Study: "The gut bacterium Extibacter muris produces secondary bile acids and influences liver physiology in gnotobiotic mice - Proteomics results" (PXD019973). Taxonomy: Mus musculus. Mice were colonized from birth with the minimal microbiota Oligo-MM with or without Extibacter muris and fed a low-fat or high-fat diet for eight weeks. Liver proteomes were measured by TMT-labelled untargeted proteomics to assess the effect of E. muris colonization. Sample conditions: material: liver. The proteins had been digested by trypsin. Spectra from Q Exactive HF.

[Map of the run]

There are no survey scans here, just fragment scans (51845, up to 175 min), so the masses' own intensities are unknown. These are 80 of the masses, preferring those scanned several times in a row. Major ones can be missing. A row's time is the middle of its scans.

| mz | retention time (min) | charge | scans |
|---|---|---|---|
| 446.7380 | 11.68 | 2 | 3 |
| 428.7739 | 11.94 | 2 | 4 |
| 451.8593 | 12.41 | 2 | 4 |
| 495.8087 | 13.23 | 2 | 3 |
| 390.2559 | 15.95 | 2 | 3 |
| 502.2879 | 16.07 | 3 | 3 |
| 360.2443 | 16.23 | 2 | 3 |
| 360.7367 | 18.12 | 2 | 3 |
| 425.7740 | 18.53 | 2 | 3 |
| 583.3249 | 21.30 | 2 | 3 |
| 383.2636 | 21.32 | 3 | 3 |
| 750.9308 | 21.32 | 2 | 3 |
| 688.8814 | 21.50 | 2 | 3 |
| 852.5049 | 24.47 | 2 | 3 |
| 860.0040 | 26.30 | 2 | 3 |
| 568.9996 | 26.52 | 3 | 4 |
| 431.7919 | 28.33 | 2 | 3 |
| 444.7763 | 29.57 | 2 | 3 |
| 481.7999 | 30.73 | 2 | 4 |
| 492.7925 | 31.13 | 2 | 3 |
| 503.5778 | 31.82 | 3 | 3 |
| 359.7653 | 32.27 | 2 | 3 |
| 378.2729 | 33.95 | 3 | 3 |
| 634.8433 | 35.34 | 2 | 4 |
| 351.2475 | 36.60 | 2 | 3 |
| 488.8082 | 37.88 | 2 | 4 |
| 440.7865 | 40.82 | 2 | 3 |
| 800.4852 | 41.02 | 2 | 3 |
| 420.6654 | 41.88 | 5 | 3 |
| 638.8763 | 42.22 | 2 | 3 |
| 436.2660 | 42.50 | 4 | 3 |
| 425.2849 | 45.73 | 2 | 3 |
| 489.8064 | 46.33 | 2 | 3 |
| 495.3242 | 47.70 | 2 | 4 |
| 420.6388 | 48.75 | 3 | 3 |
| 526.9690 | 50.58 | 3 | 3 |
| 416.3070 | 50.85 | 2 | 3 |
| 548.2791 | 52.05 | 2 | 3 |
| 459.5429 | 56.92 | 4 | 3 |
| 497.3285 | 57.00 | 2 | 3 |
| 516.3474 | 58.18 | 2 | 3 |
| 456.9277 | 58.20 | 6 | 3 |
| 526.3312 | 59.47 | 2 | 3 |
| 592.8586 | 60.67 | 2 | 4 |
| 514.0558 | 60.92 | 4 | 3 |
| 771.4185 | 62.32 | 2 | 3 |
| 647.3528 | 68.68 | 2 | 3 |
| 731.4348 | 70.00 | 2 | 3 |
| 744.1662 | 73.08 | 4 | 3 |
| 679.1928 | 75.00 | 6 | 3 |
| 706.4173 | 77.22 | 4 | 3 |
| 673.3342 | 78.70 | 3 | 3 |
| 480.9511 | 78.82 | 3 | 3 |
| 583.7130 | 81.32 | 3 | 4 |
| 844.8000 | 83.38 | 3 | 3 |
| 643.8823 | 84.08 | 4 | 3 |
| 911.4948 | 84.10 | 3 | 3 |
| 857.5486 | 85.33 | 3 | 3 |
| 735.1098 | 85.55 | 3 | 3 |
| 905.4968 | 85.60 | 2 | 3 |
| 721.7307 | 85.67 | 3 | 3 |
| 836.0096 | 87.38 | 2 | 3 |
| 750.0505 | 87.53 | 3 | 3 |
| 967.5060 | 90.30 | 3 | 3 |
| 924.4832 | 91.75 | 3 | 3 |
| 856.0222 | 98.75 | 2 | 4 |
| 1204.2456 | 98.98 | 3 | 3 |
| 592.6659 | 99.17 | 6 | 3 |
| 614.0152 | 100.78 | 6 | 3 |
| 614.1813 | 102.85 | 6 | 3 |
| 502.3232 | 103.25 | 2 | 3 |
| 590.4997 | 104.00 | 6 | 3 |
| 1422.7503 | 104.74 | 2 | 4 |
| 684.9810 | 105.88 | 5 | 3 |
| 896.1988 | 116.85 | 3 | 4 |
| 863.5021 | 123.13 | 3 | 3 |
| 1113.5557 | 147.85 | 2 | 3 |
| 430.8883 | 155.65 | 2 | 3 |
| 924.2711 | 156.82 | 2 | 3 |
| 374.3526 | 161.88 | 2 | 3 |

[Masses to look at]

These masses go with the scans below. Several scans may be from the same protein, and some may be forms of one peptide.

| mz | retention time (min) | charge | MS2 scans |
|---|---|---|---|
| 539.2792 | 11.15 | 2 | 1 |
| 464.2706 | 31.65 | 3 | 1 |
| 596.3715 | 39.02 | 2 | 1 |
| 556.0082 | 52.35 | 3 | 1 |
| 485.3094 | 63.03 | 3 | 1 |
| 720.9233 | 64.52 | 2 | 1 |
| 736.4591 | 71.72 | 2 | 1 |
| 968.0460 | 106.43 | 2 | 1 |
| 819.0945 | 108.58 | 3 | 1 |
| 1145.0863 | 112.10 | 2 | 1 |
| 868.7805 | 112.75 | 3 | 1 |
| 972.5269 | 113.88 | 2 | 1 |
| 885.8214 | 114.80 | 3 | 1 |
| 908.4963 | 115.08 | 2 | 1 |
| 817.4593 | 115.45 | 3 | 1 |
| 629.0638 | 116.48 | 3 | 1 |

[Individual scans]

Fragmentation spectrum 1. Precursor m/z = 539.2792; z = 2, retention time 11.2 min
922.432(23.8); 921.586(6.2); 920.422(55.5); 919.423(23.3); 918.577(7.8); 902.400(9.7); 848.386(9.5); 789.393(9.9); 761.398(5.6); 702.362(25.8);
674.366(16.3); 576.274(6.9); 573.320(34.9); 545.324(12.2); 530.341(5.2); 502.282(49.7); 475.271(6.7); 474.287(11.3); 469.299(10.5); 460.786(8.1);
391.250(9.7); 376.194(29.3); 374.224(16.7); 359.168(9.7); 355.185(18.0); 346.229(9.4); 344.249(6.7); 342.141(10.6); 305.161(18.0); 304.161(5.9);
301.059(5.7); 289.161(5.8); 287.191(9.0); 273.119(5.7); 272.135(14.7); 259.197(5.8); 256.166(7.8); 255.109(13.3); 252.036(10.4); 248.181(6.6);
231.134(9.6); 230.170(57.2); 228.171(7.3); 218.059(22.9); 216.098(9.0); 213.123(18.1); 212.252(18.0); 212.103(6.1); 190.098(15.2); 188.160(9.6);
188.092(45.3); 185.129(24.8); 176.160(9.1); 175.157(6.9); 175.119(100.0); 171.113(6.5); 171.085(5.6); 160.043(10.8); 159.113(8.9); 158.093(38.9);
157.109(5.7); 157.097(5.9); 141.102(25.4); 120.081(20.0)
Shortlist:
1. [TMT6plex]-GSQAESNR - 99%
From: Long-chain fatty acid transport protein 5 (Slc27a5, Q4LDG0)
Matched peaks: y1-H2O 157.109, y1-NH3 158.093, y1 175.119, whole tag 230.170, a1 259.197, y2-NH3 272.135, b1 287.191, y2 289.161, a2 346.229, y3-NH3 359.168, b2 374.224, y3 376.194, a3 474.287, b3 502.282, a4 545.324, b4 573.320, y5 576.274, a5 674.366, b5 702.362, a6 761.398, b6 789.393

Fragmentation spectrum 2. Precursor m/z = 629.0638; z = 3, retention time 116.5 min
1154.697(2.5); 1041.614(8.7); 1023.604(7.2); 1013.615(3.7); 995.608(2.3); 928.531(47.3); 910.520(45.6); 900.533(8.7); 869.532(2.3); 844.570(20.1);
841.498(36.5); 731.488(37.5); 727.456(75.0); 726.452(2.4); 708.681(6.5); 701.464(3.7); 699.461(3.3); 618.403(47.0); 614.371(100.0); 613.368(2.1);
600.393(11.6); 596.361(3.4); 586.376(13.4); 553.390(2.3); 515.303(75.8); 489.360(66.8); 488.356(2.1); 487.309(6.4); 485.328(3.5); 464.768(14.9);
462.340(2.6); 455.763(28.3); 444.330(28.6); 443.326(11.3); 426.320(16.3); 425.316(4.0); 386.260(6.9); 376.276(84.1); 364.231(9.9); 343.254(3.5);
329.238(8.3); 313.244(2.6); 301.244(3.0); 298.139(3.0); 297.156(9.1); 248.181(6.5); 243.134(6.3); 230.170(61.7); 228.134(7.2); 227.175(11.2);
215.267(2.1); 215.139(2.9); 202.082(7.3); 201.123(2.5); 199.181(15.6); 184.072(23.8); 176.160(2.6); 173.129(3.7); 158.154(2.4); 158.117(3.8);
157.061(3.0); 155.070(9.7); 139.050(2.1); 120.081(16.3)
Shortlist:
1. [TMT6plex]-VGEVLNSILLELK[TMT6plex] - 99%
From: Angiotensinogen (Agt, P11859)
Matched peaks: internal SI-CO 173.129, internal NS-H2O 184.072, internal IL-CO 199.181, internal SI 201.123, internal NS 202.082, internal LE-CO 215.139, internal IL 227.175, internal LN 228.134, whole tag 230.170, internal LE 243.134, a1 301.244, b1 329.238, y1 376.276, b2 386.260, a3 487.309, y2 489.360, b3 515.303, a4 586.376, b4-H2O 596.361, y3-H2O 600.393, b4 614.371, y3 618.403, a5 699.461, b5 727.456, y4 731.488, b6 841.498, y5 844.570, a7 900.533, b7-H2O 910.520, b7 928.531, a8 1013.615, b8-H2O 1023.604, b8 1041.614, b9 1154.697

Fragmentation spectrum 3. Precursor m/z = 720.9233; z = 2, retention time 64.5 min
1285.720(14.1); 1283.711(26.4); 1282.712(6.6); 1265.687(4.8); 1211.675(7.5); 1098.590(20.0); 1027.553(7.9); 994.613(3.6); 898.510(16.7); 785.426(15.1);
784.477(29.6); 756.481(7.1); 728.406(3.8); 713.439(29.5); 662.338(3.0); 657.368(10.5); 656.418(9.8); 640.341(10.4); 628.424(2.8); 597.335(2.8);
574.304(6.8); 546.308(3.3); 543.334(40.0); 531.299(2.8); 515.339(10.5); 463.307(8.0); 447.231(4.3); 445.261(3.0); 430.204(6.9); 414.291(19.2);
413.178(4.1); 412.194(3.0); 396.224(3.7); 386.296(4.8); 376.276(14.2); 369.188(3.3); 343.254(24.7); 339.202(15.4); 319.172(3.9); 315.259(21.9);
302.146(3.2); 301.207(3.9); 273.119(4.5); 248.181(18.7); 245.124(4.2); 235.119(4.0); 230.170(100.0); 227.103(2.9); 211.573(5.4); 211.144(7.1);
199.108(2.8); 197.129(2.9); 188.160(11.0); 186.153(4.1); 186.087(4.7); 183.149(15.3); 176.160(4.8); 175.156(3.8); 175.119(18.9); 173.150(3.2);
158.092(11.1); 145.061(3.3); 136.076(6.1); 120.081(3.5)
Shortlist:
1. [TMT6plex]-LAEIGAPIQGSR - 99%
From: Splicing factor 3B subunit 2 (Sf3b2, Q3UJB0)
Matched peaks: internal GS 145.061, y1-NH3 158.092, y1 175.119, internal PI-CO 183.149, internal QG 186.087, internal PI 211.144, whole tag 230.170, y2-NH3 245.124, internal QGS 273.119, y3-NH3 302.146, a1 315.259, y3 319.172, internal PIQ 339.202, b1 343.254, a2 386.296, internal PIQG 396.224, b2 414.291, y4-NH3 430.204, y4 447.231, a3 515.339, b3 543.334, a4 628.424, y6-NH3 640.341, b4 656.418, y6 657.368, b5 713.439, y7 728.406, a6 756.481, b6 784.477, y8 785.426, y9 898.510, b8 994.613, y10 1027.553, y11 1098.590

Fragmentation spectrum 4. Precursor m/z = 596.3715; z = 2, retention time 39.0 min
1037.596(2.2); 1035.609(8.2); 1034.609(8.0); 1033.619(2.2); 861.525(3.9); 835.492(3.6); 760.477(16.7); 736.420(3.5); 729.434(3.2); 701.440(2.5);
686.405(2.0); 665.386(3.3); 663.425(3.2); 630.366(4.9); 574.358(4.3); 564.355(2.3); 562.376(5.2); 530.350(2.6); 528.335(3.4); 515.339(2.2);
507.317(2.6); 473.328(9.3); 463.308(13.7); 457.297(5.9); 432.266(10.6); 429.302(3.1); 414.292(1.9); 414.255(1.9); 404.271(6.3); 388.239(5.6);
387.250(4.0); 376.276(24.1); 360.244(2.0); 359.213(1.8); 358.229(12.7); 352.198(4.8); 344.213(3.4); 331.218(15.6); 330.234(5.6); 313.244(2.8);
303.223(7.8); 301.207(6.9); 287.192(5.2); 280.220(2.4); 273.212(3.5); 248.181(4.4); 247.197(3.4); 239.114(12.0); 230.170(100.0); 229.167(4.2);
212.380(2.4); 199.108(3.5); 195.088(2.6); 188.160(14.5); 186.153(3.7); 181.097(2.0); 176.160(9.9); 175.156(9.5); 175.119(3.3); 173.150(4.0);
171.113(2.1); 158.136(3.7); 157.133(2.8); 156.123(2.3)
Shortlist:
1. [TMT6plex]-TTPTVSK[TMT6plex] - 99%
From: Microtubule-associated protein 4 (Map4, P27546)
Matched peaks: whole tag 230.170, a1 303.223, b1 331.218, y1 376.276, a2 404.271, b2-H2O 414.255, b2 432.266, y2 463.308, y3 562.376, b4 630.366, y4 663.425, a5 701.440, b5 729.434, y5 760.477, y6 861.525
Probably co-isolated: [TMT6plex]-QVAGTMK[TMT6plex], charge 2, m/z 596.86; its peaks: b2 457.297, y2 507.317, b3 528.335, y4 665.386, b5 686.405, y5 736.420, y6 835.492

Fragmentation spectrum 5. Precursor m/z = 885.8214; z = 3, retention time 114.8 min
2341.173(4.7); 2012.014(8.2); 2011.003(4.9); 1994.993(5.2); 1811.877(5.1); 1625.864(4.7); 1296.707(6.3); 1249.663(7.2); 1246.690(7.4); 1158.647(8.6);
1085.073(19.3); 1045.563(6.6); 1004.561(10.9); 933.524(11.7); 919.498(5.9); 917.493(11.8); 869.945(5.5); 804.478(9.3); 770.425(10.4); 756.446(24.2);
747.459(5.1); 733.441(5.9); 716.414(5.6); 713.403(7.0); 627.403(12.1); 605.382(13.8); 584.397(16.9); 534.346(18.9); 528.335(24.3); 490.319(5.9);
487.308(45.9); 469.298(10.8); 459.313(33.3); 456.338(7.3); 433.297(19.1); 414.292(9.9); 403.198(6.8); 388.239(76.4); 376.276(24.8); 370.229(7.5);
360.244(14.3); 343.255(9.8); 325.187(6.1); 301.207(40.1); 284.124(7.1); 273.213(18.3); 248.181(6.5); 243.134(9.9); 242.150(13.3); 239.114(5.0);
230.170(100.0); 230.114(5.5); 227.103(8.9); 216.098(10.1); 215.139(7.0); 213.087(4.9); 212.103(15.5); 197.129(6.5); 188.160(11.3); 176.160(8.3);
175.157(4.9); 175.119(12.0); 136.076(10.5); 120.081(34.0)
Shortlist:
1. [TMT6plex]-LLQYADALEHLLSTGQGVVLER via the M+1 peak - 65%
From: NADH dehydrogenase [ubiquinone] 1 alpha subcomplex subunit 10, mitochondrial (Ndufa10, Q99LC3), if the peptide is right
Matched peaks: immonium Y 136.076, y1 175.119, whole tag 230.170, b1 343.255, b2 456.338, b3 584.397, b4 747.459, b15-NH3 2+ 919.498, b6 933.524, b7 1004.561, y10 1045.563, y11 1158.647, b9 1246.690

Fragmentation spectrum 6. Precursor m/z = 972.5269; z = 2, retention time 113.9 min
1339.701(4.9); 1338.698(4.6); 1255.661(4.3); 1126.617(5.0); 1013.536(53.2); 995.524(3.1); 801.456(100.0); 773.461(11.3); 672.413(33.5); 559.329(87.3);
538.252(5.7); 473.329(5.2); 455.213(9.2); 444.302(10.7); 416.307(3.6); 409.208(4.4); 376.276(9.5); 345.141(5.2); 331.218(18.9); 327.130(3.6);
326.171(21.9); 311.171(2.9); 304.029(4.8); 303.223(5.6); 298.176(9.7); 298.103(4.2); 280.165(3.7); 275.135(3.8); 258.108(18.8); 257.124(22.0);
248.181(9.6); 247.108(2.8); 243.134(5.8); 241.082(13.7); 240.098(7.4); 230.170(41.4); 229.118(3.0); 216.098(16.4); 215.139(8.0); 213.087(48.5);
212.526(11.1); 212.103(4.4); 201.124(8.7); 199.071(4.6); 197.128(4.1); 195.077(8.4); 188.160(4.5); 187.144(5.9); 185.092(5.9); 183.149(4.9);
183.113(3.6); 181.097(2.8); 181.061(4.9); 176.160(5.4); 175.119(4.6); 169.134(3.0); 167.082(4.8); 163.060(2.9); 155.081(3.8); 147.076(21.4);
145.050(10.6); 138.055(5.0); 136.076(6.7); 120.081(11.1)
Shortlist:
1. [TMT6plex]-TIDIEPDIETLLSQQ - 99%
From: Glutathione peroxidase 1 (Gpx1, P11352)
Matched peaks: y1 147.076, internal LS-H2O 183.113, internal PD-CO 185.092, internal TL-CO 187.144, internal TL-H2O 197.128, internal LS 201.124, internal PD 213.087, internal TL 215.139, internal SQ 216.098, internal ID 229.118, whole tag 230.170, internal IE 243.134, y2-H2O 257.124, y2-NH3 258.108, y2 275.135, a1 303.223, internal PDI 326.171, b1 331.218, y3-NH3 345.141, a2 416.307, b2 444.302, internal DIEP 455.213, b3 559.329, b4 672.413, a5 773.461, b5 801.456, b7-H2O 995.524, b7 1013.536, b8 1126.617, b9 1255.661, b10-H2O 1338.698, b10-H2O isotope 1339.701

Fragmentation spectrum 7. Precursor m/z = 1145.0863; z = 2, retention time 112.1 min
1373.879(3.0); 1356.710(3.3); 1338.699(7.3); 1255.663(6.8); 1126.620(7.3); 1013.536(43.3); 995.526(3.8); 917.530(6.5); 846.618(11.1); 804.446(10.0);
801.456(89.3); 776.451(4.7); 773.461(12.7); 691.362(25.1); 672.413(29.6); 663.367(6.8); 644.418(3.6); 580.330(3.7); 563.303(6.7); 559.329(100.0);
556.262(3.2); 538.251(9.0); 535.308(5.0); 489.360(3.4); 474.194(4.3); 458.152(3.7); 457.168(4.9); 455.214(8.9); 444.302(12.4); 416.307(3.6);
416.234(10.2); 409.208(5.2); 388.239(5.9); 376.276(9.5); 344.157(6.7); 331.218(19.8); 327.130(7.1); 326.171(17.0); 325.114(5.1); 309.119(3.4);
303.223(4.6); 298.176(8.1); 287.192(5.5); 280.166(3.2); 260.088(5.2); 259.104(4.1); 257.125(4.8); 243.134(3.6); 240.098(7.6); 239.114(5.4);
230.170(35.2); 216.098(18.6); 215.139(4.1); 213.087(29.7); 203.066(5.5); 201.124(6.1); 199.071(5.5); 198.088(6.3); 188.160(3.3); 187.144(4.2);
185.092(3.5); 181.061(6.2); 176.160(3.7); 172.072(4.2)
Against scan 6, the neutral mass is about 345.12 Da heavier. Shared peaks include scan 6's b1, b2, b3, b4, b5, b7, b8 and b9.
Shortlist:
1. [TMT6plex]-TIDIEPDIETLLSQQSGNS - 99%
From: Glutathione peroxidase 1 (Gpx1, P11352)
Matched peaks: internal GN 172.072, internal PD-CO 185.092, internal TL-CO 187.144, internal SQ-H2O 198.088, internal LS 201.124, y2-NH3 203.066, internal PD 213.087, internal TL 215.139, internal SQ 216.098, whole tag 230.170, internal IE 243.134, internal QQ 257.125, y3-H2O 259.104, y3-NH3 260.088, a1 303.223, internal PDI 326.171, b1 331.218, internal SQQ 344.157, a2 416.307, b2 444.302, internal DIEP 455.214, y5-H2O 474.194, internal PDIET 556.262, b3 559.329, a4 644.418, b4 672.413, a5 773.461, b5 801.456, b7-H2O 995.526, b7 1013.536, b8 1126.620, b9 1255.663, b10-H2O 1338.699, b10 1356.710

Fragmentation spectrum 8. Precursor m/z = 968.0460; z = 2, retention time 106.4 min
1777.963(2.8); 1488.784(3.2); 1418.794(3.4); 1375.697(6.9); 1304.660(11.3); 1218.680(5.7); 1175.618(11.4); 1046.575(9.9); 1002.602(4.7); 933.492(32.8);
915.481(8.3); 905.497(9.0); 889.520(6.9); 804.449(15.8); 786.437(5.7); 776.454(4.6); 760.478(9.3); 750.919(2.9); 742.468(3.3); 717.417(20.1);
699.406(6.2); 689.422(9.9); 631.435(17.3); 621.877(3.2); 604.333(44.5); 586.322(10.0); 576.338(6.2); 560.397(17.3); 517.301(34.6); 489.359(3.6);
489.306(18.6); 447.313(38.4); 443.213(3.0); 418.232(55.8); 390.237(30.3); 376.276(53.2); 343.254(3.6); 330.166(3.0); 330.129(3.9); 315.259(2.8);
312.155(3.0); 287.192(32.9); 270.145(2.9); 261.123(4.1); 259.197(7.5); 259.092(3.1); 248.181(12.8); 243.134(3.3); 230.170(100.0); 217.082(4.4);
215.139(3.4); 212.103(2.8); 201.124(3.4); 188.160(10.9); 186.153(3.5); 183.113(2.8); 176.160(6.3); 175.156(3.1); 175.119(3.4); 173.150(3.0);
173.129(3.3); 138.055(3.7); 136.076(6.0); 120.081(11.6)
Shortlist:
1. [TMT6plex]-GMVSLSEIEEALAK[TMT6plex] - 99%
From: Microtubule-associated protein 4 (Map4, P27546)
Matched peaks: internal SL-CO 173.129, internal SL-H2O 183.113, internal SL 201.124, internal EI-CO 215.139, internal SE 217.082, whole tag 230.170, internal EI 243.134, internal EE 259.092, a1 259.197, b1 287.192, internal LSE-H2O 312.155, internal EEA 330.129, internal LSE 330.166, y1 376.276, a2 390.237, b2 418.232, internal IEEA 443.213, y2 447.313, a3 489.306, b3 517.301, y3 560.397, a4 576.338, b4-H2O 586.322, b4 604.333, y4 631.435, a5 689.422, b5-H2O 699.406, b5 717.417, y5-H2O 742.468, y12-NH3 2+ 750.919, y5 760.478, a6 776.454, b6-H2O 786.437, b6 804.449, y6 889.520, a7 905.497, b7-H2O 915.481, b7 933.492, y7 1002.602, b8 1046.575, b9 1175.618, y9 1218.680, b10 1304.660, b11 1375.697, y11 1418.794, b12 1488.784

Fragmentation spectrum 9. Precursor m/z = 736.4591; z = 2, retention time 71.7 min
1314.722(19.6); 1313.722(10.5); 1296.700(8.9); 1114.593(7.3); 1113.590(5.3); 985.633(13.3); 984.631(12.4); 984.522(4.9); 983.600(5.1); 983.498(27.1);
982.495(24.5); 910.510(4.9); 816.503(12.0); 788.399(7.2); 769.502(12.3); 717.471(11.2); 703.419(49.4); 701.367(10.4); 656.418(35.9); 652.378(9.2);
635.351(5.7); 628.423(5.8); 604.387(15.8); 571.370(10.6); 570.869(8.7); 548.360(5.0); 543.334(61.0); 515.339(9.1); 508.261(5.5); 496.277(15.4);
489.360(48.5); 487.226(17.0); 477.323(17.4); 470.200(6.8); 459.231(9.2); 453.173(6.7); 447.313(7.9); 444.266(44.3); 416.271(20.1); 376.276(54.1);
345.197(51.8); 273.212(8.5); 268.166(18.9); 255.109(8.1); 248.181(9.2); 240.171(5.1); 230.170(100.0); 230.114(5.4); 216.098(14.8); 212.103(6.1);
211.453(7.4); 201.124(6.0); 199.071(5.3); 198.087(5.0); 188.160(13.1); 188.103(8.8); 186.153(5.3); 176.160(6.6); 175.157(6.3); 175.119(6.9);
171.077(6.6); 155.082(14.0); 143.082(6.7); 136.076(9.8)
Shortlist:
1. [TMT6plex]-DVVILPETK[TMT6plex] - 99%
From: Microtubule-associated protein 4 (Map4, P27546)
Matched peaks: whole tag 230.170, b1 345.197, y1 376.276, a2 416.271, b2 444.266, y2 477.323, a3 515.339, b3 543.334, a4 628.423, b4 656.418, y4 703.419, b5 769.502, y5 816.503

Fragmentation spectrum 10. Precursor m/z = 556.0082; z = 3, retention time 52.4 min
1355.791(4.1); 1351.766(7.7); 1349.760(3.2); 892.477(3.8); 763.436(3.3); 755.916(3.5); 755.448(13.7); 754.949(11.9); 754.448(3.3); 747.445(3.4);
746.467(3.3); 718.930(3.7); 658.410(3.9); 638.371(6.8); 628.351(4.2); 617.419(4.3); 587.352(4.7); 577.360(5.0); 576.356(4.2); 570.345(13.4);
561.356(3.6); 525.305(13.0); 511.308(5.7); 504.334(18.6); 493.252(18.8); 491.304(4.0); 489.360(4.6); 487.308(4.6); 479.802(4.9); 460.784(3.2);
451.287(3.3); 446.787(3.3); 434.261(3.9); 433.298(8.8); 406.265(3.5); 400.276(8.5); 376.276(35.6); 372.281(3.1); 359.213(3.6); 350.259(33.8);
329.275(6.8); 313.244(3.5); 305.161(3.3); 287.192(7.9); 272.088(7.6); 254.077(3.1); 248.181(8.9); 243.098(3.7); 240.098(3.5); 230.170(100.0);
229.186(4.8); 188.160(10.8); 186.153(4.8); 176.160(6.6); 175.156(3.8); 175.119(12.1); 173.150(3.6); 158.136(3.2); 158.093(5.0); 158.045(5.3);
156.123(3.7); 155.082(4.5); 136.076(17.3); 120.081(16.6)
Shortlist:
1. [TMT6plex]-GFK[TMT6plex]EEIQK[TMT6plex] - 99%
From: Bcl-2-associated transcription factor 1 (Bclaf1, Q8K019)
Matched peaks: immonium F 120.081, whole tag 230.170, b1 287.192, y1 376.276, a2 406.265, b2 434.261, b4 2+ 460.784, y2-NH3 487.308, y2 504.334, b5 2+ 525.305, y3 617.419, y4 746.467

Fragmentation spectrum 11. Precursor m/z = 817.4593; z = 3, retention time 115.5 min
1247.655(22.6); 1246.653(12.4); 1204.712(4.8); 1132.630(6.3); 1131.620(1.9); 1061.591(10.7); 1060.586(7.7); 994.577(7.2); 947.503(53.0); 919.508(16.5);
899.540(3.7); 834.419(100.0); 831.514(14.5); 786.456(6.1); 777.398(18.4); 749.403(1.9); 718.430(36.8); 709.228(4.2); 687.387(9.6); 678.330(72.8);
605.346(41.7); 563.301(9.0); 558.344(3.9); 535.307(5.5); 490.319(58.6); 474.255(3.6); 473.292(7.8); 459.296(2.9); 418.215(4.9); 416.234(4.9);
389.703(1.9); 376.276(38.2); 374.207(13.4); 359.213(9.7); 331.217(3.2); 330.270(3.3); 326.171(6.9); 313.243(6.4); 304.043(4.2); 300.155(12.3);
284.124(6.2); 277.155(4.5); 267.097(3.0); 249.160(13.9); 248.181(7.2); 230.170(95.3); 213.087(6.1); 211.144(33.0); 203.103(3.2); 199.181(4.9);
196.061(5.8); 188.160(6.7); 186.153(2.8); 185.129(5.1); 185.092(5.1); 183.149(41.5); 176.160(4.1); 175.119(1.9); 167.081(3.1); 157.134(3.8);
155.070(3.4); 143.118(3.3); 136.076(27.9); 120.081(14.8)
Shortlist:
1. [TMT6plex]-EGFDVGIIADPLYILDNK[TMT6plex] - 99%
From: Long-chain fatty acid transport protein 5 (Slc27a5, Q4LDG0)
Matched peaks: immonium F 120.081, immonium Y 136.076, internal IA-CO 157.134, internal PL-CO 183.149, internal DP-CO 185.092, internal IA 185.129, internal PL 211.144, internal DP 213.087, whole tag 230.170, internal LY-CO 249.160, internal LY 277.155, internal ADP 284.124, internal IAD 300.155, internal DPL 326.171, a1 331.217, b1 359.213, internal PLY 374.207, y1 376.276, b2 416.234, y2-NH3 473.292, y2 490.319, a3 535.307, b3 563.301, y3 605.346, b4 678.330, y4 718.430, a5 749.403, b5 777.398, y5 831.514, b6 834.419, a7 919.508, b7 947.503, y6 994.577, b8 1060.586, b9 1131.620, y8 1204.712, b10 1246.653

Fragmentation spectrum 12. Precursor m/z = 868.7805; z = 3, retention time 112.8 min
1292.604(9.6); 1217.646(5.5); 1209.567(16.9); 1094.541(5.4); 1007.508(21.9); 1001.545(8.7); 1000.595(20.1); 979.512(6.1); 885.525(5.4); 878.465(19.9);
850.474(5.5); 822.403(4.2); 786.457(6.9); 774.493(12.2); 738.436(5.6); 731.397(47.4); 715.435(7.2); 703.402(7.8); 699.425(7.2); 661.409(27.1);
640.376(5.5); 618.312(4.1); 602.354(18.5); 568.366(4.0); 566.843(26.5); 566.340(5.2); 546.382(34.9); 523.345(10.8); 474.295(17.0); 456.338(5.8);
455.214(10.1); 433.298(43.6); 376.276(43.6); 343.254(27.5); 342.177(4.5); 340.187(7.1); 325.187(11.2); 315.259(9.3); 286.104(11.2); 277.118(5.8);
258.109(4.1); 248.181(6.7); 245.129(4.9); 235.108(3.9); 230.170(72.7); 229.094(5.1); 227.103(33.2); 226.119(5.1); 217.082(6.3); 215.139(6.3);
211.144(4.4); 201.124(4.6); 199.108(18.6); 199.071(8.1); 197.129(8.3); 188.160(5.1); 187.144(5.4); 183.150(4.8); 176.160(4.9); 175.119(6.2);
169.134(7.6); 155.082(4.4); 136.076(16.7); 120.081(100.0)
Shortlist:
1. [TMT6plex]-IMQEFESDTFFPEIDLGK[TMT6plex] - 99%
From: Dihydrofolate reductase (Dhfr, P00375)
Matched peaks: immonium F 120.081, internal ES-H2O 199.071, internal PE-CO 199.108, internal ES 217.082, internal PE 227.103, whole tag 230.170, internal FP 245.129, internal QE 258.109, internal EF 277.118, a1 315.259, internal PEI 340.187, b1 343.254, y1 376.276, y2 433.298, internal PEID 455.214, b2 474.295, y3 546.382, b3 602.354, y4 661.409, a4 703.402, b4 731.397, y5 774.493, a5 850.474, b5 878.465, y6-H2O 885.525, a6 979.512, y7 1000.595, b6 1007.508, b7 1094.541, b8 1209.567, b9-H2O 1292.604

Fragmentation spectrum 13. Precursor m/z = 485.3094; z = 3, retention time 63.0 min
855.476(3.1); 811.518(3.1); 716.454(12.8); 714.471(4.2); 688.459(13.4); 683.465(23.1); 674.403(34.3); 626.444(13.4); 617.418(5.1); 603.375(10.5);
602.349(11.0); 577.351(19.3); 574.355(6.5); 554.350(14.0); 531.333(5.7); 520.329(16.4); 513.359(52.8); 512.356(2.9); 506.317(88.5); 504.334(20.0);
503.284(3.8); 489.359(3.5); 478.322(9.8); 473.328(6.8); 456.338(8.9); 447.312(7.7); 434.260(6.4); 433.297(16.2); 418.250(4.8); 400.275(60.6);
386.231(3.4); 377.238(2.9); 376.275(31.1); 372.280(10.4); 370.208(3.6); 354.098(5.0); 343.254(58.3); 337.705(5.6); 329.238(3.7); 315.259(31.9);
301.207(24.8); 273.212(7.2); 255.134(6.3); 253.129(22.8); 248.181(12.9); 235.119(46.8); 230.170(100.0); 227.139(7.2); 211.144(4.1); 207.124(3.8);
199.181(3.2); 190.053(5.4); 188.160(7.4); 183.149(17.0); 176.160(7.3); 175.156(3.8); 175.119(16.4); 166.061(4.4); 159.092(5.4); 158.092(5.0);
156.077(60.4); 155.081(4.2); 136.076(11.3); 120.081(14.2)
Shortlist:
1. [TMT6plex]-AVILGPPGSGK[TMT6plex] - 99%
From: Adenylate kinase 4, mitochondrial (Ak4, Q9WUR9)
Matched peaks: whole tag 230.170, a1 273.212, b1 301.207, y5 2+ 337.705, a2 372.280, y1 376.275, y6 2+ 386.231, b2 400.275, y2 433.297, b3 513.359, y3 520.329, y4 577.351, b4 626.444, y5 674.403, b5 683.465

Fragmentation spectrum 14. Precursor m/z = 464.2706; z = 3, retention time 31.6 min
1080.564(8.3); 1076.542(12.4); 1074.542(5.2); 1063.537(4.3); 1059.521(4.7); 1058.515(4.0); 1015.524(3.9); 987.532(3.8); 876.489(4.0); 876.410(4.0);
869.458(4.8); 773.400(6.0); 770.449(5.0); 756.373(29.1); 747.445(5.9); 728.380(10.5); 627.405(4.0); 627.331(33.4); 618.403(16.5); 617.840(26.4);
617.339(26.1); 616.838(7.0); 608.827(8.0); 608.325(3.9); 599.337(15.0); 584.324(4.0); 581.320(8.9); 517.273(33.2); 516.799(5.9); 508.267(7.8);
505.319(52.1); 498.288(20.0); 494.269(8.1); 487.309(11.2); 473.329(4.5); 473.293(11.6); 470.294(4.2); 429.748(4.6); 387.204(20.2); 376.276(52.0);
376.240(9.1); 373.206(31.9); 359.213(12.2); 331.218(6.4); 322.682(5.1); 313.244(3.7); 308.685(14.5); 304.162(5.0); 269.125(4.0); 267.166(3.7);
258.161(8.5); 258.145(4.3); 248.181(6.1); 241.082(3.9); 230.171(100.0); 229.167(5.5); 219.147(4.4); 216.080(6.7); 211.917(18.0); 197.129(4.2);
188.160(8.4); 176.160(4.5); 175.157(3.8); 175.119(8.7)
Shortlist:
1. [TMT6plex]-EREEIEK[TMT6plex] - 90%
Matched peaks: whole tag 230.171, b2 2+ 258.161, b3 2+ 322.682, a1 331.218, b1 359.213, y1 376.276, b4 2+ 387.204, y2-H2O 487.309, b2-NH3 498.288, y2 505.319, b6 2+ 508.267, y6 2+ 516.799, y3 618.403, b3-NH3 627.331, y4 747.445, b4-NH3 756.373, b4 773.400, b5-NH3 869.458, y5 876.489, a6 987.532, b6 1015.524

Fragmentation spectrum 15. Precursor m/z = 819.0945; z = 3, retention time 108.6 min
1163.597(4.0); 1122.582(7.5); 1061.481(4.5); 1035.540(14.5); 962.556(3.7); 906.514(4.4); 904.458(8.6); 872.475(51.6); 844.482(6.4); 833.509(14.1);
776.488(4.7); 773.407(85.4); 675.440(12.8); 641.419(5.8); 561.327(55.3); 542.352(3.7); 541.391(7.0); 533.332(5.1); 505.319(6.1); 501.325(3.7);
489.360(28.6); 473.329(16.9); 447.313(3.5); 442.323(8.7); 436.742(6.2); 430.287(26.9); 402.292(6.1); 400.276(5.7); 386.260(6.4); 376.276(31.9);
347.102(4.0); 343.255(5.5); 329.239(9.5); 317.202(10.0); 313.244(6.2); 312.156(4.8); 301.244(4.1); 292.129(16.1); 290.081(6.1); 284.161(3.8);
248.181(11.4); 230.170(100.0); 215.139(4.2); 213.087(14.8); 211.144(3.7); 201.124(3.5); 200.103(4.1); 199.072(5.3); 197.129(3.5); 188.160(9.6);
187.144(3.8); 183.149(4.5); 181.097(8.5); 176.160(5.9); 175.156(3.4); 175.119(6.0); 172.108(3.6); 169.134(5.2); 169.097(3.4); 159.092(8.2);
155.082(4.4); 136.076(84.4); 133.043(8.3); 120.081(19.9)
Shortlist:
1. [TMT6plex]-SLMPDVYQAVC[Carbamidomethyl]EGTWK[TMT6plex]L - 99%
From: a variant or close relative of Long-chain fatty acid transport protein 5 (Slc27a5, Q4LDG0)
Matched peaks: immonium C(cam) 133.043, immonium Y 136.076, immonium W 159.092, internal QA-CO 172.108, internal QA 200.103, internal PD 213.087, whole tag 230.170, internal C[Carbamidomethyl]E 290.081, internal YQ 292.129, internal PDV 312.156, b1 317.202, internal C[Carbamidomethyl]EG 347.102, a2 402.292, b2 430.287, y2 489.360, a3 533.332, b3 561.327, y3 675.440, b5 773.407, y4 776.488, y5 833.509, a6 844.482, b6 872.475, y6 962.556, b7 1035.540, y7 1122.582, b8 1163.597

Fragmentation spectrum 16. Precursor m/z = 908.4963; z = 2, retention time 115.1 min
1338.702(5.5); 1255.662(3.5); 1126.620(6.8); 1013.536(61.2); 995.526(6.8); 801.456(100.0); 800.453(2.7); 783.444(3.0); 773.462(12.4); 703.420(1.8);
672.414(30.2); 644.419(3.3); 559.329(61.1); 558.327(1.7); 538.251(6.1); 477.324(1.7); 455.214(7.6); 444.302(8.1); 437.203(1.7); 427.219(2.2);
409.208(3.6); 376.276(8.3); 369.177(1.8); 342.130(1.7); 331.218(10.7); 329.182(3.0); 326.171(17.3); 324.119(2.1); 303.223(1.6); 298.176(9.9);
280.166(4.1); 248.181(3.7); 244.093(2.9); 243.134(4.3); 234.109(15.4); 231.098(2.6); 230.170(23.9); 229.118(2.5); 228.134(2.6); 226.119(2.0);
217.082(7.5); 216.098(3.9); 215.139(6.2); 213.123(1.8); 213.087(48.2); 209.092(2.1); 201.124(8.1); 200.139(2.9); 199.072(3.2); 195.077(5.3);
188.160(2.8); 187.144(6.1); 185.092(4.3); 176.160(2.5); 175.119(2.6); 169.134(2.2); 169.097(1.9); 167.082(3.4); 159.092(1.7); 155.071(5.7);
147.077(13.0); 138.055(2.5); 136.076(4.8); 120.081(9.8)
Relative to scan 6, this peptide measures about 128.06 Da lighter. Recurring here: scan 6's b2, b3, b4, b5, b7, b8, b9 and y1.
Shortlist:
1. [TMT6plex]-TIDIEPDIETLLSQ - 99%
From: Glutathione peroxidase 1 (Gpx1, P11352)
Matched peaks: y1 147.077, internal PD-CO 185.092, internal TL-CO 187.144, internal LS 201.124, internal PD 213.087, internal TL 215.139, y2-H2O 216.098, y2-NH3 217.082, internal ID 229.118, whole tag 230.170, internal ET 231.098, y2 234.109, internal IE 243.134, a1 303.223, internal EPD-H2O 324.119, internal PDI 326.171, y3-H2O 329.182, b1 331.218, internal EPD 342.130, b2 444.302, internal DIEP 455.214, b3 559.329, a4 644.419, b4 672.414, a5 773.462, b5-H2O 783.444, b5 801.456, b7-H2O 995.526, b7 1013.536, b8 1126.620, b9 1255.662, b10-H2O 1338.702

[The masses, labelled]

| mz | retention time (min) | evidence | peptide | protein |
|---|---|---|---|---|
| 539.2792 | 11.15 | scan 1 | [TMT6plex]-GSQAESNR | Slc27a5 |
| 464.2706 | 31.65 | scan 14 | [TMT6plex]-EREEIEK[TMT6plex] | - |
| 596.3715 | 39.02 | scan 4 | [TMT6plex]-TTPTVSK[TMT6plex] | Map4 |
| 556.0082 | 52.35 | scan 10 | [TMT6plex]-GFK[TMT6plex]EEIQK[TMT6plex] | Bclaf1 |
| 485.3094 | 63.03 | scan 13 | [TMT6plex]-AVILGPPGSGK[TMT6plex] | Ak4 |
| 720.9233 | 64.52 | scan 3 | [TMT6plex]-LAEIGAPIQGSR | Sf3b2 |
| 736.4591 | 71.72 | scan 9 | [TMT6plex]-DVVILPETK[TMT6plex] | Map4 |
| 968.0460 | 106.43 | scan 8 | [TMT6plex]-GMVSLSEIEEALAK[TMT6plex] | Map4 |
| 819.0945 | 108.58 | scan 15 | [TMT6plex]-SLMPDVYQAVC[Carbamidomethyl]EGTWK[TMT6plex]L | a variant or close relative of Slc27a5 |
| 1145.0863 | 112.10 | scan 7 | [TMT6plex]-TIDIEPDIETLLSQQSGNS | Gpx1 |
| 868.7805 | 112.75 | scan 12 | [TMT6plex]-IMQEFESDTFFPEIDLGK[TMT6plex] | Dhfr |
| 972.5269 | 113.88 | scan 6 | [TMT6plex]-TIDIEPDIETLLSQQ | Gpx1 |
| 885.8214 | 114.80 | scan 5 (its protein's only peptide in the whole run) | [TMT6plex]-LLQYADALEHLLSTGQGVVLER via the M+1 peak (uncertain) | Ndufa10, if the peptide is right (rests on one peptide) |
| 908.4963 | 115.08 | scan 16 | [TMT6plex]-TIDIEPDIETLLSQ | Gpx1 |
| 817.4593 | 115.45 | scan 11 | [TMT6plex]-EGFDVGIIADPLYILDNK[TMT6plex] | Slc27a5 |
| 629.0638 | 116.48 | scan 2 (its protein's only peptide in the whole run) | [TMT6plex]-VGEVLNSILLELK[TMT6plex] | Agt (rests on one peptide) |

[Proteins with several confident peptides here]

- Scans 1, 11 and 15: 3 peptides of Long-chain fatty acid transport protein 5 (Slc27a5, Q4LDG0) or of its close relatives.
- Scans 4, 8 and 9: 3 peptides of Microtubule-associated protein 4 (Map4, P27546). These scans cover residues 378-391, 487-495 and 776-782 of its 1125 residues.
- Scans 6, 7 and 16: 3 peptides of Glutathione peroxidase 1 (Gpx1, P11352). These scans cover residues 183-201 of its 201 residues.